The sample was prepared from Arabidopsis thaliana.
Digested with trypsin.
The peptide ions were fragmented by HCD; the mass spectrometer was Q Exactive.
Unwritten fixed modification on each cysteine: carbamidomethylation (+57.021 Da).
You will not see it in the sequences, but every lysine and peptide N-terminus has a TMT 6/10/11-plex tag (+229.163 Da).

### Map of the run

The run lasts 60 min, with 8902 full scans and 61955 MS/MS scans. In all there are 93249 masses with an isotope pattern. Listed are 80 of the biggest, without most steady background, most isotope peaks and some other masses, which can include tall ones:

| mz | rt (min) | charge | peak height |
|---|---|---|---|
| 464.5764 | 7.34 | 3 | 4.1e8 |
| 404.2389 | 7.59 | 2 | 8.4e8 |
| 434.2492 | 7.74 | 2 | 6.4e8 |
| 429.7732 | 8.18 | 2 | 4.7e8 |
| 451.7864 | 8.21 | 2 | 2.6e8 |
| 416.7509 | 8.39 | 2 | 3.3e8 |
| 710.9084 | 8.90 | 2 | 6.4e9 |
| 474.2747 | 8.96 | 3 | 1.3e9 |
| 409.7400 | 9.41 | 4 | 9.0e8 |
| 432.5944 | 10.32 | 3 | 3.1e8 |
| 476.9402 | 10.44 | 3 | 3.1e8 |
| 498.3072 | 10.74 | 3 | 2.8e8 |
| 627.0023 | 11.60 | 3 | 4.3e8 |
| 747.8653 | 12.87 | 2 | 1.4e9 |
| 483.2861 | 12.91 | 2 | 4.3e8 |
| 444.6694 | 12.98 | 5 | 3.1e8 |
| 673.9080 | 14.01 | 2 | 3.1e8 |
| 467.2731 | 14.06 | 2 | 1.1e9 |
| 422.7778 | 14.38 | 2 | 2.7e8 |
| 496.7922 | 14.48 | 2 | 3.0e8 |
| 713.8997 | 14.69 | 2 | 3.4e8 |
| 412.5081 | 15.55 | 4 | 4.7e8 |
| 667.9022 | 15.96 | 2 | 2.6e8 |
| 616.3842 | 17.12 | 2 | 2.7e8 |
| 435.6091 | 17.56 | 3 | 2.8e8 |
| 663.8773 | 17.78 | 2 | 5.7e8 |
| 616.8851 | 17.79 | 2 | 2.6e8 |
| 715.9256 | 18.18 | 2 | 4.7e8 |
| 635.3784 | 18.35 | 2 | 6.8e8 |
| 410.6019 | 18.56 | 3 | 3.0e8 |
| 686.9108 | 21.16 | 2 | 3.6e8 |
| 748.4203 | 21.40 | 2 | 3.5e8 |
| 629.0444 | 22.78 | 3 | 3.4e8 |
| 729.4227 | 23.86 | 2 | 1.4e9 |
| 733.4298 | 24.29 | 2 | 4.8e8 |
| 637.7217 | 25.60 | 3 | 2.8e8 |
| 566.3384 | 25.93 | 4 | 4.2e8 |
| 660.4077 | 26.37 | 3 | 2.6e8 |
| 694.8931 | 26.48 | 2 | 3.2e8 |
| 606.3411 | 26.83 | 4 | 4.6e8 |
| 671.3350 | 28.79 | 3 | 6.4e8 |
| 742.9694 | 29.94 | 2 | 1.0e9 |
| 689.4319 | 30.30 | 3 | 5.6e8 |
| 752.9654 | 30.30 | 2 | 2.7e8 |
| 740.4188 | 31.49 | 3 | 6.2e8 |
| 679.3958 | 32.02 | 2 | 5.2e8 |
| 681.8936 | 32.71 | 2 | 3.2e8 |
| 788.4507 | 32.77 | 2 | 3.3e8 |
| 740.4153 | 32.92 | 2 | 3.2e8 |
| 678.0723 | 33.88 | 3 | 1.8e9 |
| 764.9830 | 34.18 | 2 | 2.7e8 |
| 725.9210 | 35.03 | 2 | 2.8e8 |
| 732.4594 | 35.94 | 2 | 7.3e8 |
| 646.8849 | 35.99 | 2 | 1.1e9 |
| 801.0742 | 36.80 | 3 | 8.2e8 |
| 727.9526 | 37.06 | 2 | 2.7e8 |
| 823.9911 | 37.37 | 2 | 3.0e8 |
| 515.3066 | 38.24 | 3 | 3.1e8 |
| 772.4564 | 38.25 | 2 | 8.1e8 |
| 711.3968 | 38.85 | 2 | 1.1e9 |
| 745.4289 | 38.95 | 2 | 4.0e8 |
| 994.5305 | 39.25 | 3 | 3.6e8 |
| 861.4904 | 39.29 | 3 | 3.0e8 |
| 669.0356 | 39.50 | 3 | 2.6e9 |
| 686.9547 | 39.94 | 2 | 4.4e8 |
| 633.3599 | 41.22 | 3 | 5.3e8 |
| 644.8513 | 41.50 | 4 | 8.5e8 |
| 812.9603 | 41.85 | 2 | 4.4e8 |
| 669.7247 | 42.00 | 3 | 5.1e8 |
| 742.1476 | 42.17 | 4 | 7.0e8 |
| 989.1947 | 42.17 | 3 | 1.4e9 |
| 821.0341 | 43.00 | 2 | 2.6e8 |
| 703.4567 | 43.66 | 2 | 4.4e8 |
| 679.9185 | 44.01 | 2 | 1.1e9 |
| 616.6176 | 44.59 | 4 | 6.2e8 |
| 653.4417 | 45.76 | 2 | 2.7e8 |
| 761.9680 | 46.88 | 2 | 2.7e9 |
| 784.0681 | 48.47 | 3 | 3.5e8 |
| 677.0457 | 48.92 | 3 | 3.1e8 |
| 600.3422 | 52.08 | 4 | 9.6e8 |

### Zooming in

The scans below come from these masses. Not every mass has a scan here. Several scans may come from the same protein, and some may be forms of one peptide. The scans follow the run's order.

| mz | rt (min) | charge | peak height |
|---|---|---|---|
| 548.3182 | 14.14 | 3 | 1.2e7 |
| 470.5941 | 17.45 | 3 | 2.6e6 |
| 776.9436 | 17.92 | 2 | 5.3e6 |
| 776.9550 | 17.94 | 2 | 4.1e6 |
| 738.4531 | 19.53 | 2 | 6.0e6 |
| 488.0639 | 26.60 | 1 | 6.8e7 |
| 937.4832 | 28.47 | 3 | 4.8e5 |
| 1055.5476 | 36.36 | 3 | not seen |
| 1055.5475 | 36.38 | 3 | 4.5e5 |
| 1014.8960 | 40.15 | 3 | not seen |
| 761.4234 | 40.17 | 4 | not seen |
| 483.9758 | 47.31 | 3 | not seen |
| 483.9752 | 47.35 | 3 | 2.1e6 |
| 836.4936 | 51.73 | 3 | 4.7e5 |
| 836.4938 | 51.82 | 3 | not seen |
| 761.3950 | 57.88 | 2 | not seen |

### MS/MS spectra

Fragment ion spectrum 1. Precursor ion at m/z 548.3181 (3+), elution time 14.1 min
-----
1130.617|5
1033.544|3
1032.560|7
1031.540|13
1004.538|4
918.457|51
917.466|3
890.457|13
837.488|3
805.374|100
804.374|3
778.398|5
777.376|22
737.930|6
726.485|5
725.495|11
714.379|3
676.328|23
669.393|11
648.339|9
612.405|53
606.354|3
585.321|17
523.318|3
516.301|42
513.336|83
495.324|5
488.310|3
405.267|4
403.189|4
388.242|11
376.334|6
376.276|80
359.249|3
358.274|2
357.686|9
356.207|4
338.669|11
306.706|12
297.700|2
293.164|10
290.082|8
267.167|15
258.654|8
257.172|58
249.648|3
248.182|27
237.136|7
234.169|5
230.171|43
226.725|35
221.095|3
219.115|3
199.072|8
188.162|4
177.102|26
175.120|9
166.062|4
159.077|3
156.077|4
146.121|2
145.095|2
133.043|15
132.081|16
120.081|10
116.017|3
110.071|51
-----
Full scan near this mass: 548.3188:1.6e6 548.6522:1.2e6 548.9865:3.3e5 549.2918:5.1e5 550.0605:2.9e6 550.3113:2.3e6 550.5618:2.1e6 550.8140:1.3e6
What each peak is:
ion	m/z
imm. H	110.071
imm. C(cam)	133.043
whole tag	230.171
internal VH	237.136
y2++	257.172
internal CE	290.082
y3++	306.706
y1-NH3+	359.249
y1+	376.276
b2+	388.242
y2-H2O+	495.324
y2+	513.336
b3+	516.301
y3+	612.405
a4+	648.339
b4+	676.328
y4+	725.495
a5+	777.376
b5+	805.374
a6+	890.457
b6+	918.457
b7+	1031.540
b7+ isotope	1032.560
b8+	1130.617
Matches:
1. GTQCELIVHK - probable, 90%

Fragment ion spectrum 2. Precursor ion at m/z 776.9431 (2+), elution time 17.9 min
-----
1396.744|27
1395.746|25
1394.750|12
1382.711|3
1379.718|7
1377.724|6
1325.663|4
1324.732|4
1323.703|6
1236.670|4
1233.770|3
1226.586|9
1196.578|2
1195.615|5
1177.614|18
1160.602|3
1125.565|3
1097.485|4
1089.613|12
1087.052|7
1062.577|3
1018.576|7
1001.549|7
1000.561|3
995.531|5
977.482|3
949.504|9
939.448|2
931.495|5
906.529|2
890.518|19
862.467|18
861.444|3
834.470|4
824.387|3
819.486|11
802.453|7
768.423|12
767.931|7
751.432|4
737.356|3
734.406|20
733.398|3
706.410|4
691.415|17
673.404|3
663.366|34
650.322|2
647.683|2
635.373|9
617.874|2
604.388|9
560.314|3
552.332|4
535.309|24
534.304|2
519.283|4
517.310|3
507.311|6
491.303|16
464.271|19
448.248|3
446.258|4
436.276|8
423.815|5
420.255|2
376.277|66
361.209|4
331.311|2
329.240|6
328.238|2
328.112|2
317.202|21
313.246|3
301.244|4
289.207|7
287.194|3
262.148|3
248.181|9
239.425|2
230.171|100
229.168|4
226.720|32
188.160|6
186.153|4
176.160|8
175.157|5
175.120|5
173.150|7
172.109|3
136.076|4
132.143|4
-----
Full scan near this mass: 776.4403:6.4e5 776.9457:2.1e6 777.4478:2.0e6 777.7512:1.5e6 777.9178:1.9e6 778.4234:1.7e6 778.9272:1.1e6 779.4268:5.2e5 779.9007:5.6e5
What each peak is:
ion	m/z
whole tag	230.171
a1+	289.207
b1+	317.202
y1+	376.277
a2+	436.276
b2-H2O+	446.258
b2+	464.271
y2+	491.303
a3+	507.311
b3+	535.309
y3+	604.388
a4+	635.373
b4+	663.366
y4-H2O+	673.404
y4+	691.415
a5+	706.410
b5+	734.406
precursor-H2O++	767.931
precursor-NH3++	768.423
y5-NH3+	802.453
y5+	819.486
a6+	834.470
b6+	862.467
y6+	890.518
b7-H2O+	931.495
b7+	949.504
y7-H2O+	1000.561
y7-NH3+	1001.549
y7+	1018.576
b8+	1062.577
y8+	1089.613
b9+	1177.614
y9+	1236.670
Matches:
1. SFAQAQSLDK - probable, 90%

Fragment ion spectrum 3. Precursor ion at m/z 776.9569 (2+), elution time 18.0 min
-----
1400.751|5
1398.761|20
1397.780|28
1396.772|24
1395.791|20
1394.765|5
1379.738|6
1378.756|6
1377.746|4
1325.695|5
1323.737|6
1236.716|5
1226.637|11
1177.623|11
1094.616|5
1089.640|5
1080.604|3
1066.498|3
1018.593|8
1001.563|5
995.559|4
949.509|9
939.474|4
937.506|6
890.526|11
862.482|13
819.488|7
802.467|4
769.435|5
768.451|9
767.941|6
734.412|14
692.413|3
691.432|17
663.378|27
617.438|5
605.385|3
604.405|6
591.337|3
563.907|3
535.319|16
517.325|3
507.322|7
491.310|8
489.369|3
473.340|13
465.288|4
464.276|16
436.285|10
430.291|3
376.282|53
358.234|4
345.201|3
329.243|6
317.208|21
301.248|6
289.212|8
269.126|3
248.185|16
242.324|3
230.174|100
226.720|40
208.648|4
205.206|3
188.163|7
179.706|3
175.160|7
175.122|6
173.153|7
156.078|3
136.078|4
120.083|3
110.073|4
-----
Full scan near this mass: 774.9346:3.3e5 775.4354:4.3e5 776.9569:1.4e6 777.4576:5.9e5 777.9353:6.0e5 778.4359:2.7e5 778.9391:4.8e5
The same precursor as scan 2 and at about the same time. The peaks in common include scan 2's b7+, b9+, y1+, y2+, y4+, y5+, y6+ and y7+.
What each peak is:
ion	m/z
imm. F	120.083
whole tag	230.174
a1+	289.212
b1+	317.208
y1+	376.282
a2+	436.285
b2+	464.276
b2+ isotope	465.288
y2+	491.310
a3+	507.322
b3+	535.319
y3+	604.405
b4+	663.378
y4+	691.432
b5+	734.412
precursor-H2O++	767.941
precursor-NH3++	768.451
y5-NH3+	802.467
y5+	819.488
b6+	862.482
y6+	890.526
b7+	949.509
y7-NH3+	1001.563
y7+	1018.593
y8+	1089.640
b9+	1177.623
y9+	1236.716
Matches:
1. SFAQAQSLDK - confident, 99%

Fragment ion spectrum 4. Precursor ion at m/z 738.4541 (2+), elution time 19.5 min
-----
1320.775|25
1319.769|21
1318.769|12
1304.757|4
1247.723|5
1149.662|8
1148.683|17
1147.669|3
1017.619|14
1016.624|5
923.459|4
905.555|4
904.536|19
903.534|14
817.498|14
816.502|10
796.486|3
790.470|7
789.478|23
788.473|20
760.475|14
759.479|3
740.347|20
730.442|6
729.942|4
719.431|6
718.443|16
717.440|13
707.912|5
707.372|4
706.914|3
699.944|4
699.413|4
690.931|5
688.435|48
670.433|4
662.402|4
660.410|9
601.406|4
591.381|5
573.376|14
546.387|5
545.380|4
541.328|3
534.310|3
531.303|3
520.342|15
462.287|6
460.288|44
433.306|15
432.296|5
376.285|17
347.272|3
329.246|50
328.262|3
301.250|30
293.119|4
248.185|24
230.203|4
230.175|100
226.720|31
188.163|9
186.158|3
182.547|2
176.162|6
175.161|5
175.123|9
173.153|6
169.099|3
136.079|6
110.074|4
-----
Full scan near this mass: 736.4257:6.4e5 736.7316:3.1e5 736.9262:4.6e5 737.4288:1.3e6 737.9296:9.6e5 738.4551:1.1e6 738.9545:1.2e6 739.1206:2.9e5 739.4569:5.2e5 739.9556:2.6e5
What each peak is:
ion	m/z
whole tag	230.175
a1+	301.250
b1+	329.246
y1+	376.285
a2+	432.296
y2+	433.306
b2+	460.288
y3+	520.342
a3+	545.380
b3+	573.376
y4+	591.381
b4+	660.410
y5-H2O+	670.433
y5+	688.435
b5-H2O+	699.413
b5+	717.440
precursor-NH3++	729.942
precursor-NH3++ isotope	730.442
y6+	759.479
a6+	760.475
b6+	788.473
y7+	816.502
y8+	903.534
y9+	1016.624
y10+	1147.669
Matches:
1. VMISGAPASGK - confident, 99%

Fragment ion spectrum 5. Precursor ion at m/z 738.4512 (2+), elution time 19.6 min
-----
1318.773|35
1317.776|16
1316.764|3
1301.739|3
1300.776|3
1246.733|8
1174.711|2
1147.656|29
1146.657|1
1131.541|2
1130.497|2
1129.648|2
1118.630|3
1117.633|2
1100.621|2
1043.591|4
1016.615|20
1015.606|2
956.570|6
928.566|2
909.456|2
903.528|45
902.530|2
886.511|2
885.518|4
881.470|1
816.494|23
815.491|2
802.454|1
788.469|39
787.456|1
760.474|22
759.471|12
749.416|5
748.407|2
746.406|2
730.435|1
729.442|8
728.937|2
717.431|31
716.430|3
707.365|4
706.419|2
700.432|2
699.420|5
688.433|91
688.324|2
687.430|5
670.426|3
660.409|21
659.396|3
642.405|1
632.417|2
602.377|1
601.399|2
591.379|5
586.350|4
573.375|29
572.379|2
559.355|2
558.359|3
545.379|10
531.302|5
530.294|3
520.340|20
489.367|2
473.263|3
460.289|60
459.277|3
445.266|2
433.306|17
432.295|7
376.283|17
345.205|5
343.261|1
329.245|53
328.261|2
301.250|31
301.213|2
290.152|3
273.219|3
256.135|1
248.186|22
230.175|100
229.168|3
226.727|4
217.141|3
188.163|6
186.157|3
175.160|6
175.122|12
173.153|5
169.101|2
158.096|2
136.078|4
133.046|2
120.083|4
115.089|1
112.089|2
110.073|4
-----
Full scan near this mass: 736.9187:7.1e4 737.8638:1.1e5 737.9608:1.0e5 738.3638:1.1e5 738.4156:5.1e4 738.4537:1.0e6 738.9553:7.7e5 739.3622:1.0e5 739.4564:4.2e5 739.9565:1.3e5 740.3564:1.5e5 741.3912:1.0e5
The same precursor as scan 4 and at about the same time. The peaks in common include scan 4's y3+, y4+, y5+, y6+, y7+, y8+, y9+ and y10+.
What each peak is:
ion	m/z
internal AP	169.101
whole tag	230.175
internal PAS	256.135
a1+	301.250
b1+	329.245
y1+	376.283
a2+	432.295
y2+	433.306
b2+	460.289
y3+	520.340
a3+	545.379
b3+	573.375
y4+	591.379
a4+	632.417
b4+	660.409
y5-H2O+	670.426
y5+	688.433
b5-H2O+	699.420
b5-H2O+ isotope	700.432
b5+	717.431
precursor-H2O++	729.442
y6+	759.471
a6+	760.474
b6+	788.469
y7+	816.494
b7+	885.518
b7+ isotope	886.511
y8+	903.528
a8+	928.566
b8+	956.570
a9+	1015.606
y9+	1016.615
b9+	1043.591
b10+	1100.621
y10-H2O+	1129.648
y10+	1147.656
Matches:
1. VMISGAPASGK - confident, 99%

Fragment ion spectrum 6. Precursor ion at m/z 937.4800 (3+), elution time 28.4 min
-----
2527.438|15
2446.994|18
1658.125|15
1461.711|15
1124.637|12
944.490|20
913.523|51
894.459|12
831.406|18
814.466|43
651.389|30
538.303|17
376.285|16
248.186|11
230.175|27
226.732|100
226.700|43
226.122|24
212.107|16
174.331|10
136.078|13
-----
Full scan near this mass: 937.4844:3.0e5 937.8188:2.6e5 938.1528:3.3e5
What each peak is:
ion	m/z
imm. Y	136.078
internal PN	212.107
internal PQ	226.122
whole tag	230.175
b3+	538.303
b4+	651.389
b5+	814.466
y6+	831.406
b6+	913.523
y7+	944.490
b8+	1124.637
y12+	1461.711
Matches:
1. HGNIYVPNPQAETSEIWMQNPR - probable, 90%

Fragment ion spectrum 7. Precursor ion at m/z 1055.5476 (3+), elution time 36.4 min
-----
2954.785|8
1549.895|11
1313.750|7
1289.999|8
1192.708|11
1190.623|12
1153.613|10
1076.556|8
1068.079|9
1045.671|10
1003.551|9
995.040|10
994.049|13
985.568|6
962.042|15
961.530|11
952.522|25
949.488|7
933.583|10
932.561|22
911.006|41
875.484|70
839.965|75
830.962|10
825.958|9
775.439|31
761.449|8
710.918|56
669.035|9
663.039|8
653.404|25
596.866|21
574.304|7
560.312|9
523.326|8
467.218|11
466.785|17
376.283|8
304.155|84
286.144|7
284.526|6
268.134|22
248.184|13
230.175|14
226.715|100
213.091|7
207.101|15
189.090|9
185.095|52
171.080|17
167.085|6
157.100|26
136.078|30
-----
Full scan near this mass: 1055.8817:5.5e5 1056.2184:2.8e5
What each peak is:
ion	m/z
imm. Y	136.078
internal PS-CO	157.100
internal PS-H2O	167.085
internal PS	185.095
y2-H2O+	189.090
y2+	207.101
whole tag	230.175
y3-H2O+	286.144
y3+	304.155
b4++	466.785
y4+	467.218
b5++	523.326
b6++	596.866
b7++	653.404
b8++	710.918
b9++	775.439
b10-H2O++	830.962
b10++	839.965
b11++	875.484
b12++	911.006
b4+	932.561
b13-H2O++	952.522
b13++	961.530
b13++ isotope	962.042
b14-NH3++	1003.551
b15-NH3++	1068.079
b15++	1076.556
b18-NH3++	1190.623
b6+	1192.708
b9+	1549.895
Matches:
1. KTEDLFLDEEAATTETSGLTSYPST - confident, 99%

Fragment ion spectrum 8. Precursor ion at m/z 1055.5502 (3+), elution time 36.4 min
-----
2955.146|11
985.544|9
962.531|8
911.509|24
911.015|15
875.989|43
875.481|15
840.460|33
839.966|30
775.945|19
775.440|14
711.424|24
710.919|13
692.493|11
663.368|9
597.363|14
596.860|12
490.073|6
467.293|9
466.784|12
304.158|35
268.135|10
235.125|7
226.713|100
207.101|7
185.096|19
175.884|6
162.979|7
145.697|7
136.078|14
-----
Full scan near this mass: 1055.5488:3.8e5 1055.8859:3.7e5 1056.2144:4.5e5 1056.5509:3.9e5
Same precursor as scan 7 and at about the same time. The peaks in common include that scan's b4++, b6++, b8++, b9++, b10++, b11++, y2+ and y3+.
What each peak is:
ion	m/z
imm. Y	136.078
y2+	207.101
y3+	304.158
b4++	466.784
b4++ isotope	467.293
b6++	596.860
b6++ isotope	597.363
b8++	710.919
b9++	775.440
b9++ isotope	775.945
b10++	839.966
b10++ isotope	840.460
b11++	875.481
Matches:
1. KTEDLFLDEEAATTETSGLTSYPST - probable, 90%

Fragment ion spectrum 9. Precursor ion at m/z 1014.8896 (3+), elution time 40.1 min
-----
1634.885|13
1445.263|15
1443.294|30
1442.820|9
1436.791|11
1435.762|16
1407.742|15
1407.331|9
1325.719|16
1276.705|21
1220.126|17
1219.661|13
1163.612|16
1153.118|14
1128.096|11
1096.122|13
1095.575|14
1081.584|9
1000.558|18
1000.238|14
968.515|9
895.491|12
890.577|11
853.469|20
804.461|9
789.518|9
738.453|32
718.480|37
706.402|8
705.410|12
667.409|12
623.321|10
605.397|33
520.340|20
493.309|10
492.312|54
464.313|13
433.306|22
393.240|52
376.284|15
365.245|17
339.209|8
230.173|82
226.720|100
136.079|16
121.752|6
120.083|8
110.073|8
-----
What each peak is:
ion	m/z
imm. F	120.083
imm. Y	136.079
whole tag	230.173
a1+	365.245
y1+	376.284
b1+	393.240
y2+	433.306
a2+	464.313
b2+	492.312
b2+ isotope	493.309
y3+	520.340
b3+	605.397
y4+	667.409
b10++	705.410
b4+	718.480
y5+	738.453
b5+	789.518
b12++	804.461
y6+	853.469
b6+	890.577
y14++	895.491
y7+	968.515
y8+	1081.584
b17++	1095.575
b18++	1153.118
y20++	1219.661
y22++	1325.719
y11+	1435.762
Matches:
1. YVLLATYAERPTPEQIDDAFSGK - confident, 99%

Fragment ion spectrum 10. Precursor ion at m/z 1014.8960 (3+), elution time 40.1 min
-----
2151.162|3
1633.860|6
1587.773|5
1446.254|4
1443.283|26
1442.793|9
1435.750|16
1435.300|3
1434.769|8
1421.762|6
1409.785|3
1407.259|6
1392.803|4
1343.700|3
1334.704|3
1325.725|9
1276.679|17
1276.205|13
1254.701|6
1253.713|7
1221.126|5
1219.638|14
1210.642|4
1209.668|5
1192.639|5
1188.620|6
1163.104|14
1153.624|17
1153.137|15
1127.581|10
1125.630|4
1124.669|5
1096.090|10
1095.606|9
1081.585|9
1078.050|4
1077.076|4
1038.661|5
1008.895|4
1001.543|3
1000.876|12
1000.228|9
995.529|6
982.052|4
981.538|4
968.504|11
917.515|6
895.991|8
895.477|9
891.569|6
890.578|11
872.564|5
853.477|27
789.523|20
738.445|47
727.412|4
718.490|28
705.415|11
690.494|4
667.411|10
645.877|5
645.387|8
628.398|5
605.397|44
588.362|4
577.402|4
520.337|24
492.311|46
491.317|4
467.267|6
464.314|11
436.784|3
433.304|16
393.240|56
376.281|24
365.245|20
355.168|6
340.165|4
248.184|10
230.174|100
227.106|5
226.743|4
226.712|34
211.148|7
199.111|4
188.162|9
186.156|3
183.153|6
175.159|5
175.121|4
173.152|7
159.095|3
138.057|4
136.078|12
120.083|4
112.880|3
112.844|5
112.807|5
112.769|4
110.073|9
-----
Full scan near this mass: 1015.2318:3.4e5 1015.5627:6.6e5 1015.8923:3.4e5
The same precursor as scan 9 and at about the same time. The peaks in common include scan 9's y5+, y6+, y7+, y8+, y11+, y14++, y20++ and y22++.
What each peak is:
ion	m/z
imm. F	120.083
imm. Y	136.078
internal PT	199.111
internal PE	227.106
whole tag	230.174
internal PEQ	355.168
a1+	365.245
y1+	376.281
b1+	393.240
y2+	433.304
a2+	464.314
b2+	492.311
y3+	520.337
a3+	577.402
b3+	605.397
y4+	667.411
a4+	690.494
b10++	705.415
b4+	718.490
y5+	738.445
b5+	789.523
y6+	853.477
b6-H2O+	872.564
b6+	890.578
b6+ isotope	891.569
y14++	895.477
y14++ isotope	895.991
b14++	917.515
y7+	968.504
b15++	981.538
b15++ isotope	982.052
y16++	995.529
precursor-H2O+++	1008.895
y17++	1077.076
y8+	1081.585
b17++	1095.606
b17++ isotope	1096.090
b8+	1124.669
y18++	1127.581
b18++	1153.137
b18++ isotope	1153.624
y19++	1163.104
b19++	1188.620
y9-NH3+	1192.639
y9+	1209.668
y20-H2O++	1210.642
y20++	1219.638
b9+	1253.713
b9+ isotope	1254.701
y21++	1276.205
y22++	1325.725
b10-NH3+	1392.803
y11+	1435.750
y13+	1633.860
Matches:
1. YVLLATYAERPTPEQIDDAFSGK - confident, 99%

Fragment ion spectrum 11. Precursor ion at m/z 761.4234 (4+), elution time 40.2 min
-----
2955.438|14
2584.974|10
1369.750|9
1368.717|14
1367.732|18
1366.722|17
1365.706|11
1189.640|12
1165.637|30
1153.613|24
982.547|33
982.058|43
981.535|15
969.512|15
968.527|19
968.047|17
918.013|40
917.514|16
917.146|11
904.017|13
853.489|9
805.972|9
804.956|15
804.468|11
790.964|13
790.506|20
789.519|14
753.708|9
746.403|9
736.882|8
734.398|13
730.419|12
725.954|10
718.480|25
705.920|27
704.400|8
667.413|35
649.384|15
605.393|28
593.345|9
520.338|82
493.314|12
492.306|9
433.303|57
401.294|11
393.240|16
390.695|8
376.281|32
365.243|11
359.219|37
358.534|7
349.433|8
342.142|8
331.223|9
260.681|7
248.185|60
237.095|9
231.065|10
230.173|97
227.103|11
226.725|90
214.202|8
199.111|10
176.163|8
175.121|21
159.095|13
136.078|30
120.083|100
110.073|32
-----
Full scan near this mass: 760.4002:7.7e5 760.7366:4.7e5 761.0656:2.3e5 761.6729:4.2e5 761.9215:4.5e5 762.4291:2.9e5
Same neutral mass as scan 10, at another charge and at about the same time. Shared peaks include that scan's b4+, b5+, b14++, b15++, y1+, y2+, y3+ and y4+.
What each peak is:
ion	m/z
imm. F	120.083
imm. Y	136.078
whole tag	230.173
a1+	365.243
y1+	376.281
b1+	393.240
y2+	433.303
b2+	492.306
y3+	520.338
b3+	605.393
y4+	667.413
b4+	718.480
b5+	789.519
b12++	804.468
b12++ isotope	804.956
b14++	917.514
b15++	981.535
Matches:
1. YVLLATYAERPTPEQIDDAFSGK - confident, 99%

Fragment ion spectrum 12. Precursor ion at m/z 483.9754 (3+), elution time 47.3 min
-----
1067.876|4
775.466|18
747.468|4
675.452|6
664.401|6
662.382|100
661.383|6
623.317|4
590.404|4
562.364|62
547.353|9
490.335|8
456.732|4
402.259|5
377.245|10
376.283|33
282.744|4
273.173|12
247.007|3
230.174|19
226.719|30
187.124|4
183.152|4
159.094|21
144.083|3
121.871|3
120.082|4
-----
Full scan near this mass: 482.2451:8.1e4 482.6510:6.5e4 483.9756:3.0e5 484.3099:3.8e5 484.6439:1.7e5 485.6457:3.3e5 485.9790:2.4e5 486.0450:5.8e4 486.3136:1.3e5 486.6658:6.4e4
What each peak is:
ion	m/z
imm. F	120.082
imm. W	159.094
whole tag	230.174
y2-NH3++	273.173
y1+	376.283
b1+	377.245
b2+	490.335
b3+	547.353
y2+	562.364
b4+	662.382
y3+	675.452
a5+	747.468
b5+	775.466
Matches:
1. FLGDIIWK - confident, 99%

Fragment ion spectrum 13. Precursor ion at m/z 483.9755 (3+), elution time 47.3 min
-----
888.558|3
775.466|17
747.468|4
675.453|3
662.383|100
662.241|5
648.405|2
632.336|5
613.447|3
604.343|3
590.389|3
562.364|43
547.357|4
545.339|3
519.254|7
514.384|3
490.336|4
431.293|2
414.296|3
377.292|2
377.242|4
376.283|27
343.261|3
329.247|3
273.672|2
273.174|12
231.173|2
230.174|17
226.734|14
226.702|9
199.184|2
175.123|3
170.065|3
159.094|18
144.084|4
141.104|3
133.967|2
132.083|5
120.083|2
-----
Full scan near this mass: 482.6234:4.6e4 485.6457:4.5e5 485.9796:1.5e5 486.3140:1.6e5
Same precursor as scan 12 and at about the same time. Shared peaks include that scan's b1+, b2+, b3+, b4+, b5+, y1+, y2+ and y3+.
What each peak is:
ion	m/z
imm. F	120.083
imm. W	159.094
whole tag	230.174
y2-NH3++	273.174
y2-NH3++ isotope	273.672
y1+	376.283
b1+	377.242
y1+ isotope	377.292
b2+	490.336
y2-NH3+	545.339
b3+	547.357
y2+	562.364
b4+	662.383
y3+	675.453
a5+	747.468
b5+	775.466
b6+	888.558
Matches:
1. FLGDIIWK - confident, 99%

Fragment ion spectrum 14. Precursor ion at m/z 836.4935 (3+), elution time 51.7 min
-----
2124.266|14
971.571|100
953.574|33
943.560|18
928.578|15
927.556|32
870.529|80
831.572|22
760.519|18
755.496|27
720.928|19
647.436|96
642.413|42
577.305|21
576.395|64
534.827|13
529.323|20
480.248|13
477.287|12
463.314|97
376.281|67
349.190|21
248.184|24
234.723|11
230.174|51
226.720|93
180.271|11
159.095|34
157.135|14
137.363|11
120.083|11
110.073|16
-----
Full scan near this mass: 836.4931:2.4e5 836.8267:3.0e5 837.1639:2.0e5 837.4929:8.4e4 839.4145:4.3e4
What each peak is:
ion	m/z
whole tag	230.174
internal PPPG	349.190
y1+	376.281
y2+	463.314
internal PPGLD	480.248
b3+	529.323
y3+	576.395
internal PPPGLD	577.305
b4+	642.413
y4+	647.436
b5+	755.496
y5+	760.519
y6+	831.572
b6+	870.529
y7-NH3+	943.560
b7-H2O+	953.574
b7+	971.571
Matches:
1. LGELLDTPPPGLDEAIAISK - confident, 99%

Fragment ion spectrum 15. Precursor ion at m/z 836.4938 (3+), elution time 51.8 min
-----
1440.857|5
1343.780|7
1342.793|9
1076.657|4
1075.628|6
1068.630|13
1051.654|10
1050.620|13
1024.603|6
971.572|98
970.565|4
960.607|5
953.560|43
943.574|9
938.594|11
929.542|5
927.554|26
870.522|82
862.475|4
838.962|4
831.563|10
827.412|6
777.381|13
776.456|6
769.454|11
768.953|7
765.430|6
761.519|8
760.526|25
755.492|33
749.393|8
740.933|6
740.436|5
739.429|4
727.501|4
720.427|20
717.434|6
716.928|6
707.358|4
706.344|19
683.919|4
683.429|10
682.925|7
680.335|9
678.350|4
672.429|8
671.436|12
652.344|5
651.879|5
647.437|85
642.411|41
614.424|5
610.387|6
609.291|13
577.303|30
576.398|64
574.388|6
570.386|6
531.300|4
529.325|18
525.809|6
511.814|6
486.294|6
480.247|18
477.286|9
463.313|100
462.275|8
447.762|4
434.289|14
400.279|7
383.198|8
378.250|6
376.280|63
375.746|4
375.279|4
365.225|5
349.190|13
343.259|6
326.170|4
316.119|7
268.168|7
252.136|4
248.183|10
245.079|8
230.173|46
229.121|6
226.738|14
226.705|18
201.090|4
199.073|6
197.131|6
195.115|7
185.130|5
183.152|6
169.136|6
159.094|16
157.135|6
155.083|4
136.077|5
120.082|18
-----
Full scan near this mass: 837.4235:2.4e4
Same precursor as scan 14 and at about the same time. Shared peaks include scan 14's b6+, b7+, y1+, y2+, y3+, y4+, y5+ and y6+.
What each peak is:
ion	m/z
internal PG	155.083
internal AI-CO	157.135
internal AI	185.130
internal PP	195.115
internal EA	201.090
internal LD	229.121
whole tag	230.173
internal DE	245.079
internal PPG	252.136
internal PGL	268.168
internal DEA	316.119
b1+	343.259
internal PPPG	349.190
internal PPGL	365.225
y1+	376.280
internal PGLD	383.198
b2+	400.279
internal PPPGL	462.275
y2+	463.313
internal PPGLD	480.247
b3+	529.325
y3+	576.398
internal PPPGLD	577.303
internal PPGLDE	609.291
b4+	642.411
y4+	647.437
y12++	720.427
a5+	727.501
b5+	755.492
y5+	760.526
y5+ isotope	761.519
y13++	768.953
y13++ isotope	769.454
y6+	831.563
b6+	870.522
y7-NH3+	943.574
b7-H2O+	953.560
y7+	960.607
b7+	971.572
b8-H2O+	1050.620
b8+	1068.630
y8+	1075.628
y11+	1342.793
y11+ isotope	1343.780
Matches:
1. LGELLDTPPPGLDEAIAISK - confident, 99%

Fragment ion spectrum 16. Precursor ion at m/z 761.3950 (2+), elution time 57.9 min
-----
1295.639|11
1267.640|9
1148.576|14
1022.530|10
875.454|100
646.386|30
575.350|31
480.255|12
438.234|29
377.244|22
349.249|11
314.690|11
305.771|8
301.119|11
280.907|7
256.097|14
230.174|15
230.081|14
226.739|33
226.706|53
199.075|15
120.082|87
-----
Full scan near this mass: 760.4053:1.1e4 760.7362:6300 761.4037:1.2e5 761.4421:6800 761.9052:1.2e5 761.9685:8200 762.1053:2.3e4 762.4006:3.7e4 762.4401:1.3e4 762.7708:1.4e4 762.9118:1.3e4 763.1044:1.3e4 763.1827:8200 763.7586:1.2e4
What each peak is:
ion	m/z
whole tag	230.174
y7++	438.234
b7+	875.454
y10+	1148.576
Matches:
1. SGEGSVETEELR - likely, 80%

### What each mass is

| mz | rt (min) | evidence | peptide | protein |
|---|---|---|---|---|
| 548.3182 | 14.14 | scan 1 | GTQCELIVHK | At5g35170 |
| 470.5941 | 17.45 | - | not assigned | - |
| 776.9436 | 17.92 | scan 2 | SFAQAQSLDK | At5g35170 |
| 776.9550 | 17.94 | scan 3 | SFAQAQSLDK | At5g35170 |
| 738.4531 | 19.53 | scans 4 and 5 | VMISGAPASGK | At5g35170 |
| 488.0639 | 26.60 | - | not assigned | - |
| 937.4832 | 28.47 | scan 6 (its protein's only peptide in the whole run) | HGNIYVPNPQAETSEIWMQNPR | GBF-interacting protein 1 N-terminal domain-containing protein (Q9LVK1) (rests on one peptide) |
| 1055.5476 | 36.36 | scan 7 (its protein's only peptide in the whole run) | KTEDLFLDEEAATTETSGLTSYPST | PRA1F3 (rests on one peptide) |
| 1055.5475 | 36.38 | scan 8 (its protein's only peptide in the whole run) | KTEDLFLDEEAATTETSGLTSYPST | PRA1F3 (rests on one peptide) |
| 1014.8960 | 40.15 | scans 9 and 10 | YVLLATYAERPTPEQIDDAFSGK | At5g35170 |
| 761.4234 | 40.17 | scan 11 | YVLLATYAERPTPEQIDDAFSGK | At5g35170 |
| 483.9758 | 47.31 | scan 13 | FLGDIIWK | GET3B |
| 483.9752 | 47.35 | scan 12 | FLGDIIWK | GET3B |
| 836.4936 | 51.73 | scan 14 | LGELLDTPPPGLDEAIAISK | GET3B |
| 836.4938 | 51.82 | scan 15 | LGELLDTPPPGLDEAIAISK | GET3B |
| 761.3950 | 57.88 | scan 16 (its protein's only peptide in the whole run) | SGEGSVETEELR (uncertain) | CML35, if the peptide is right (rests on one peptide) |

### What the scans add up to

- Scans 1, 2, 3, 4, 5, 9, 10 and 11: 4 peptides of Adenylate kinase 5, chloroplastic (At5g35170, Q8VYL1). These scans cover residues 82-102, 169-178 and 546-568 of its 588 residues.
- Scans 12, 13, 14 and 15: 2 peptides of ATPase GET3B (GET3B, A1L4Y1). These scans cover residues 199-218 and 404-411 of its 411 residues.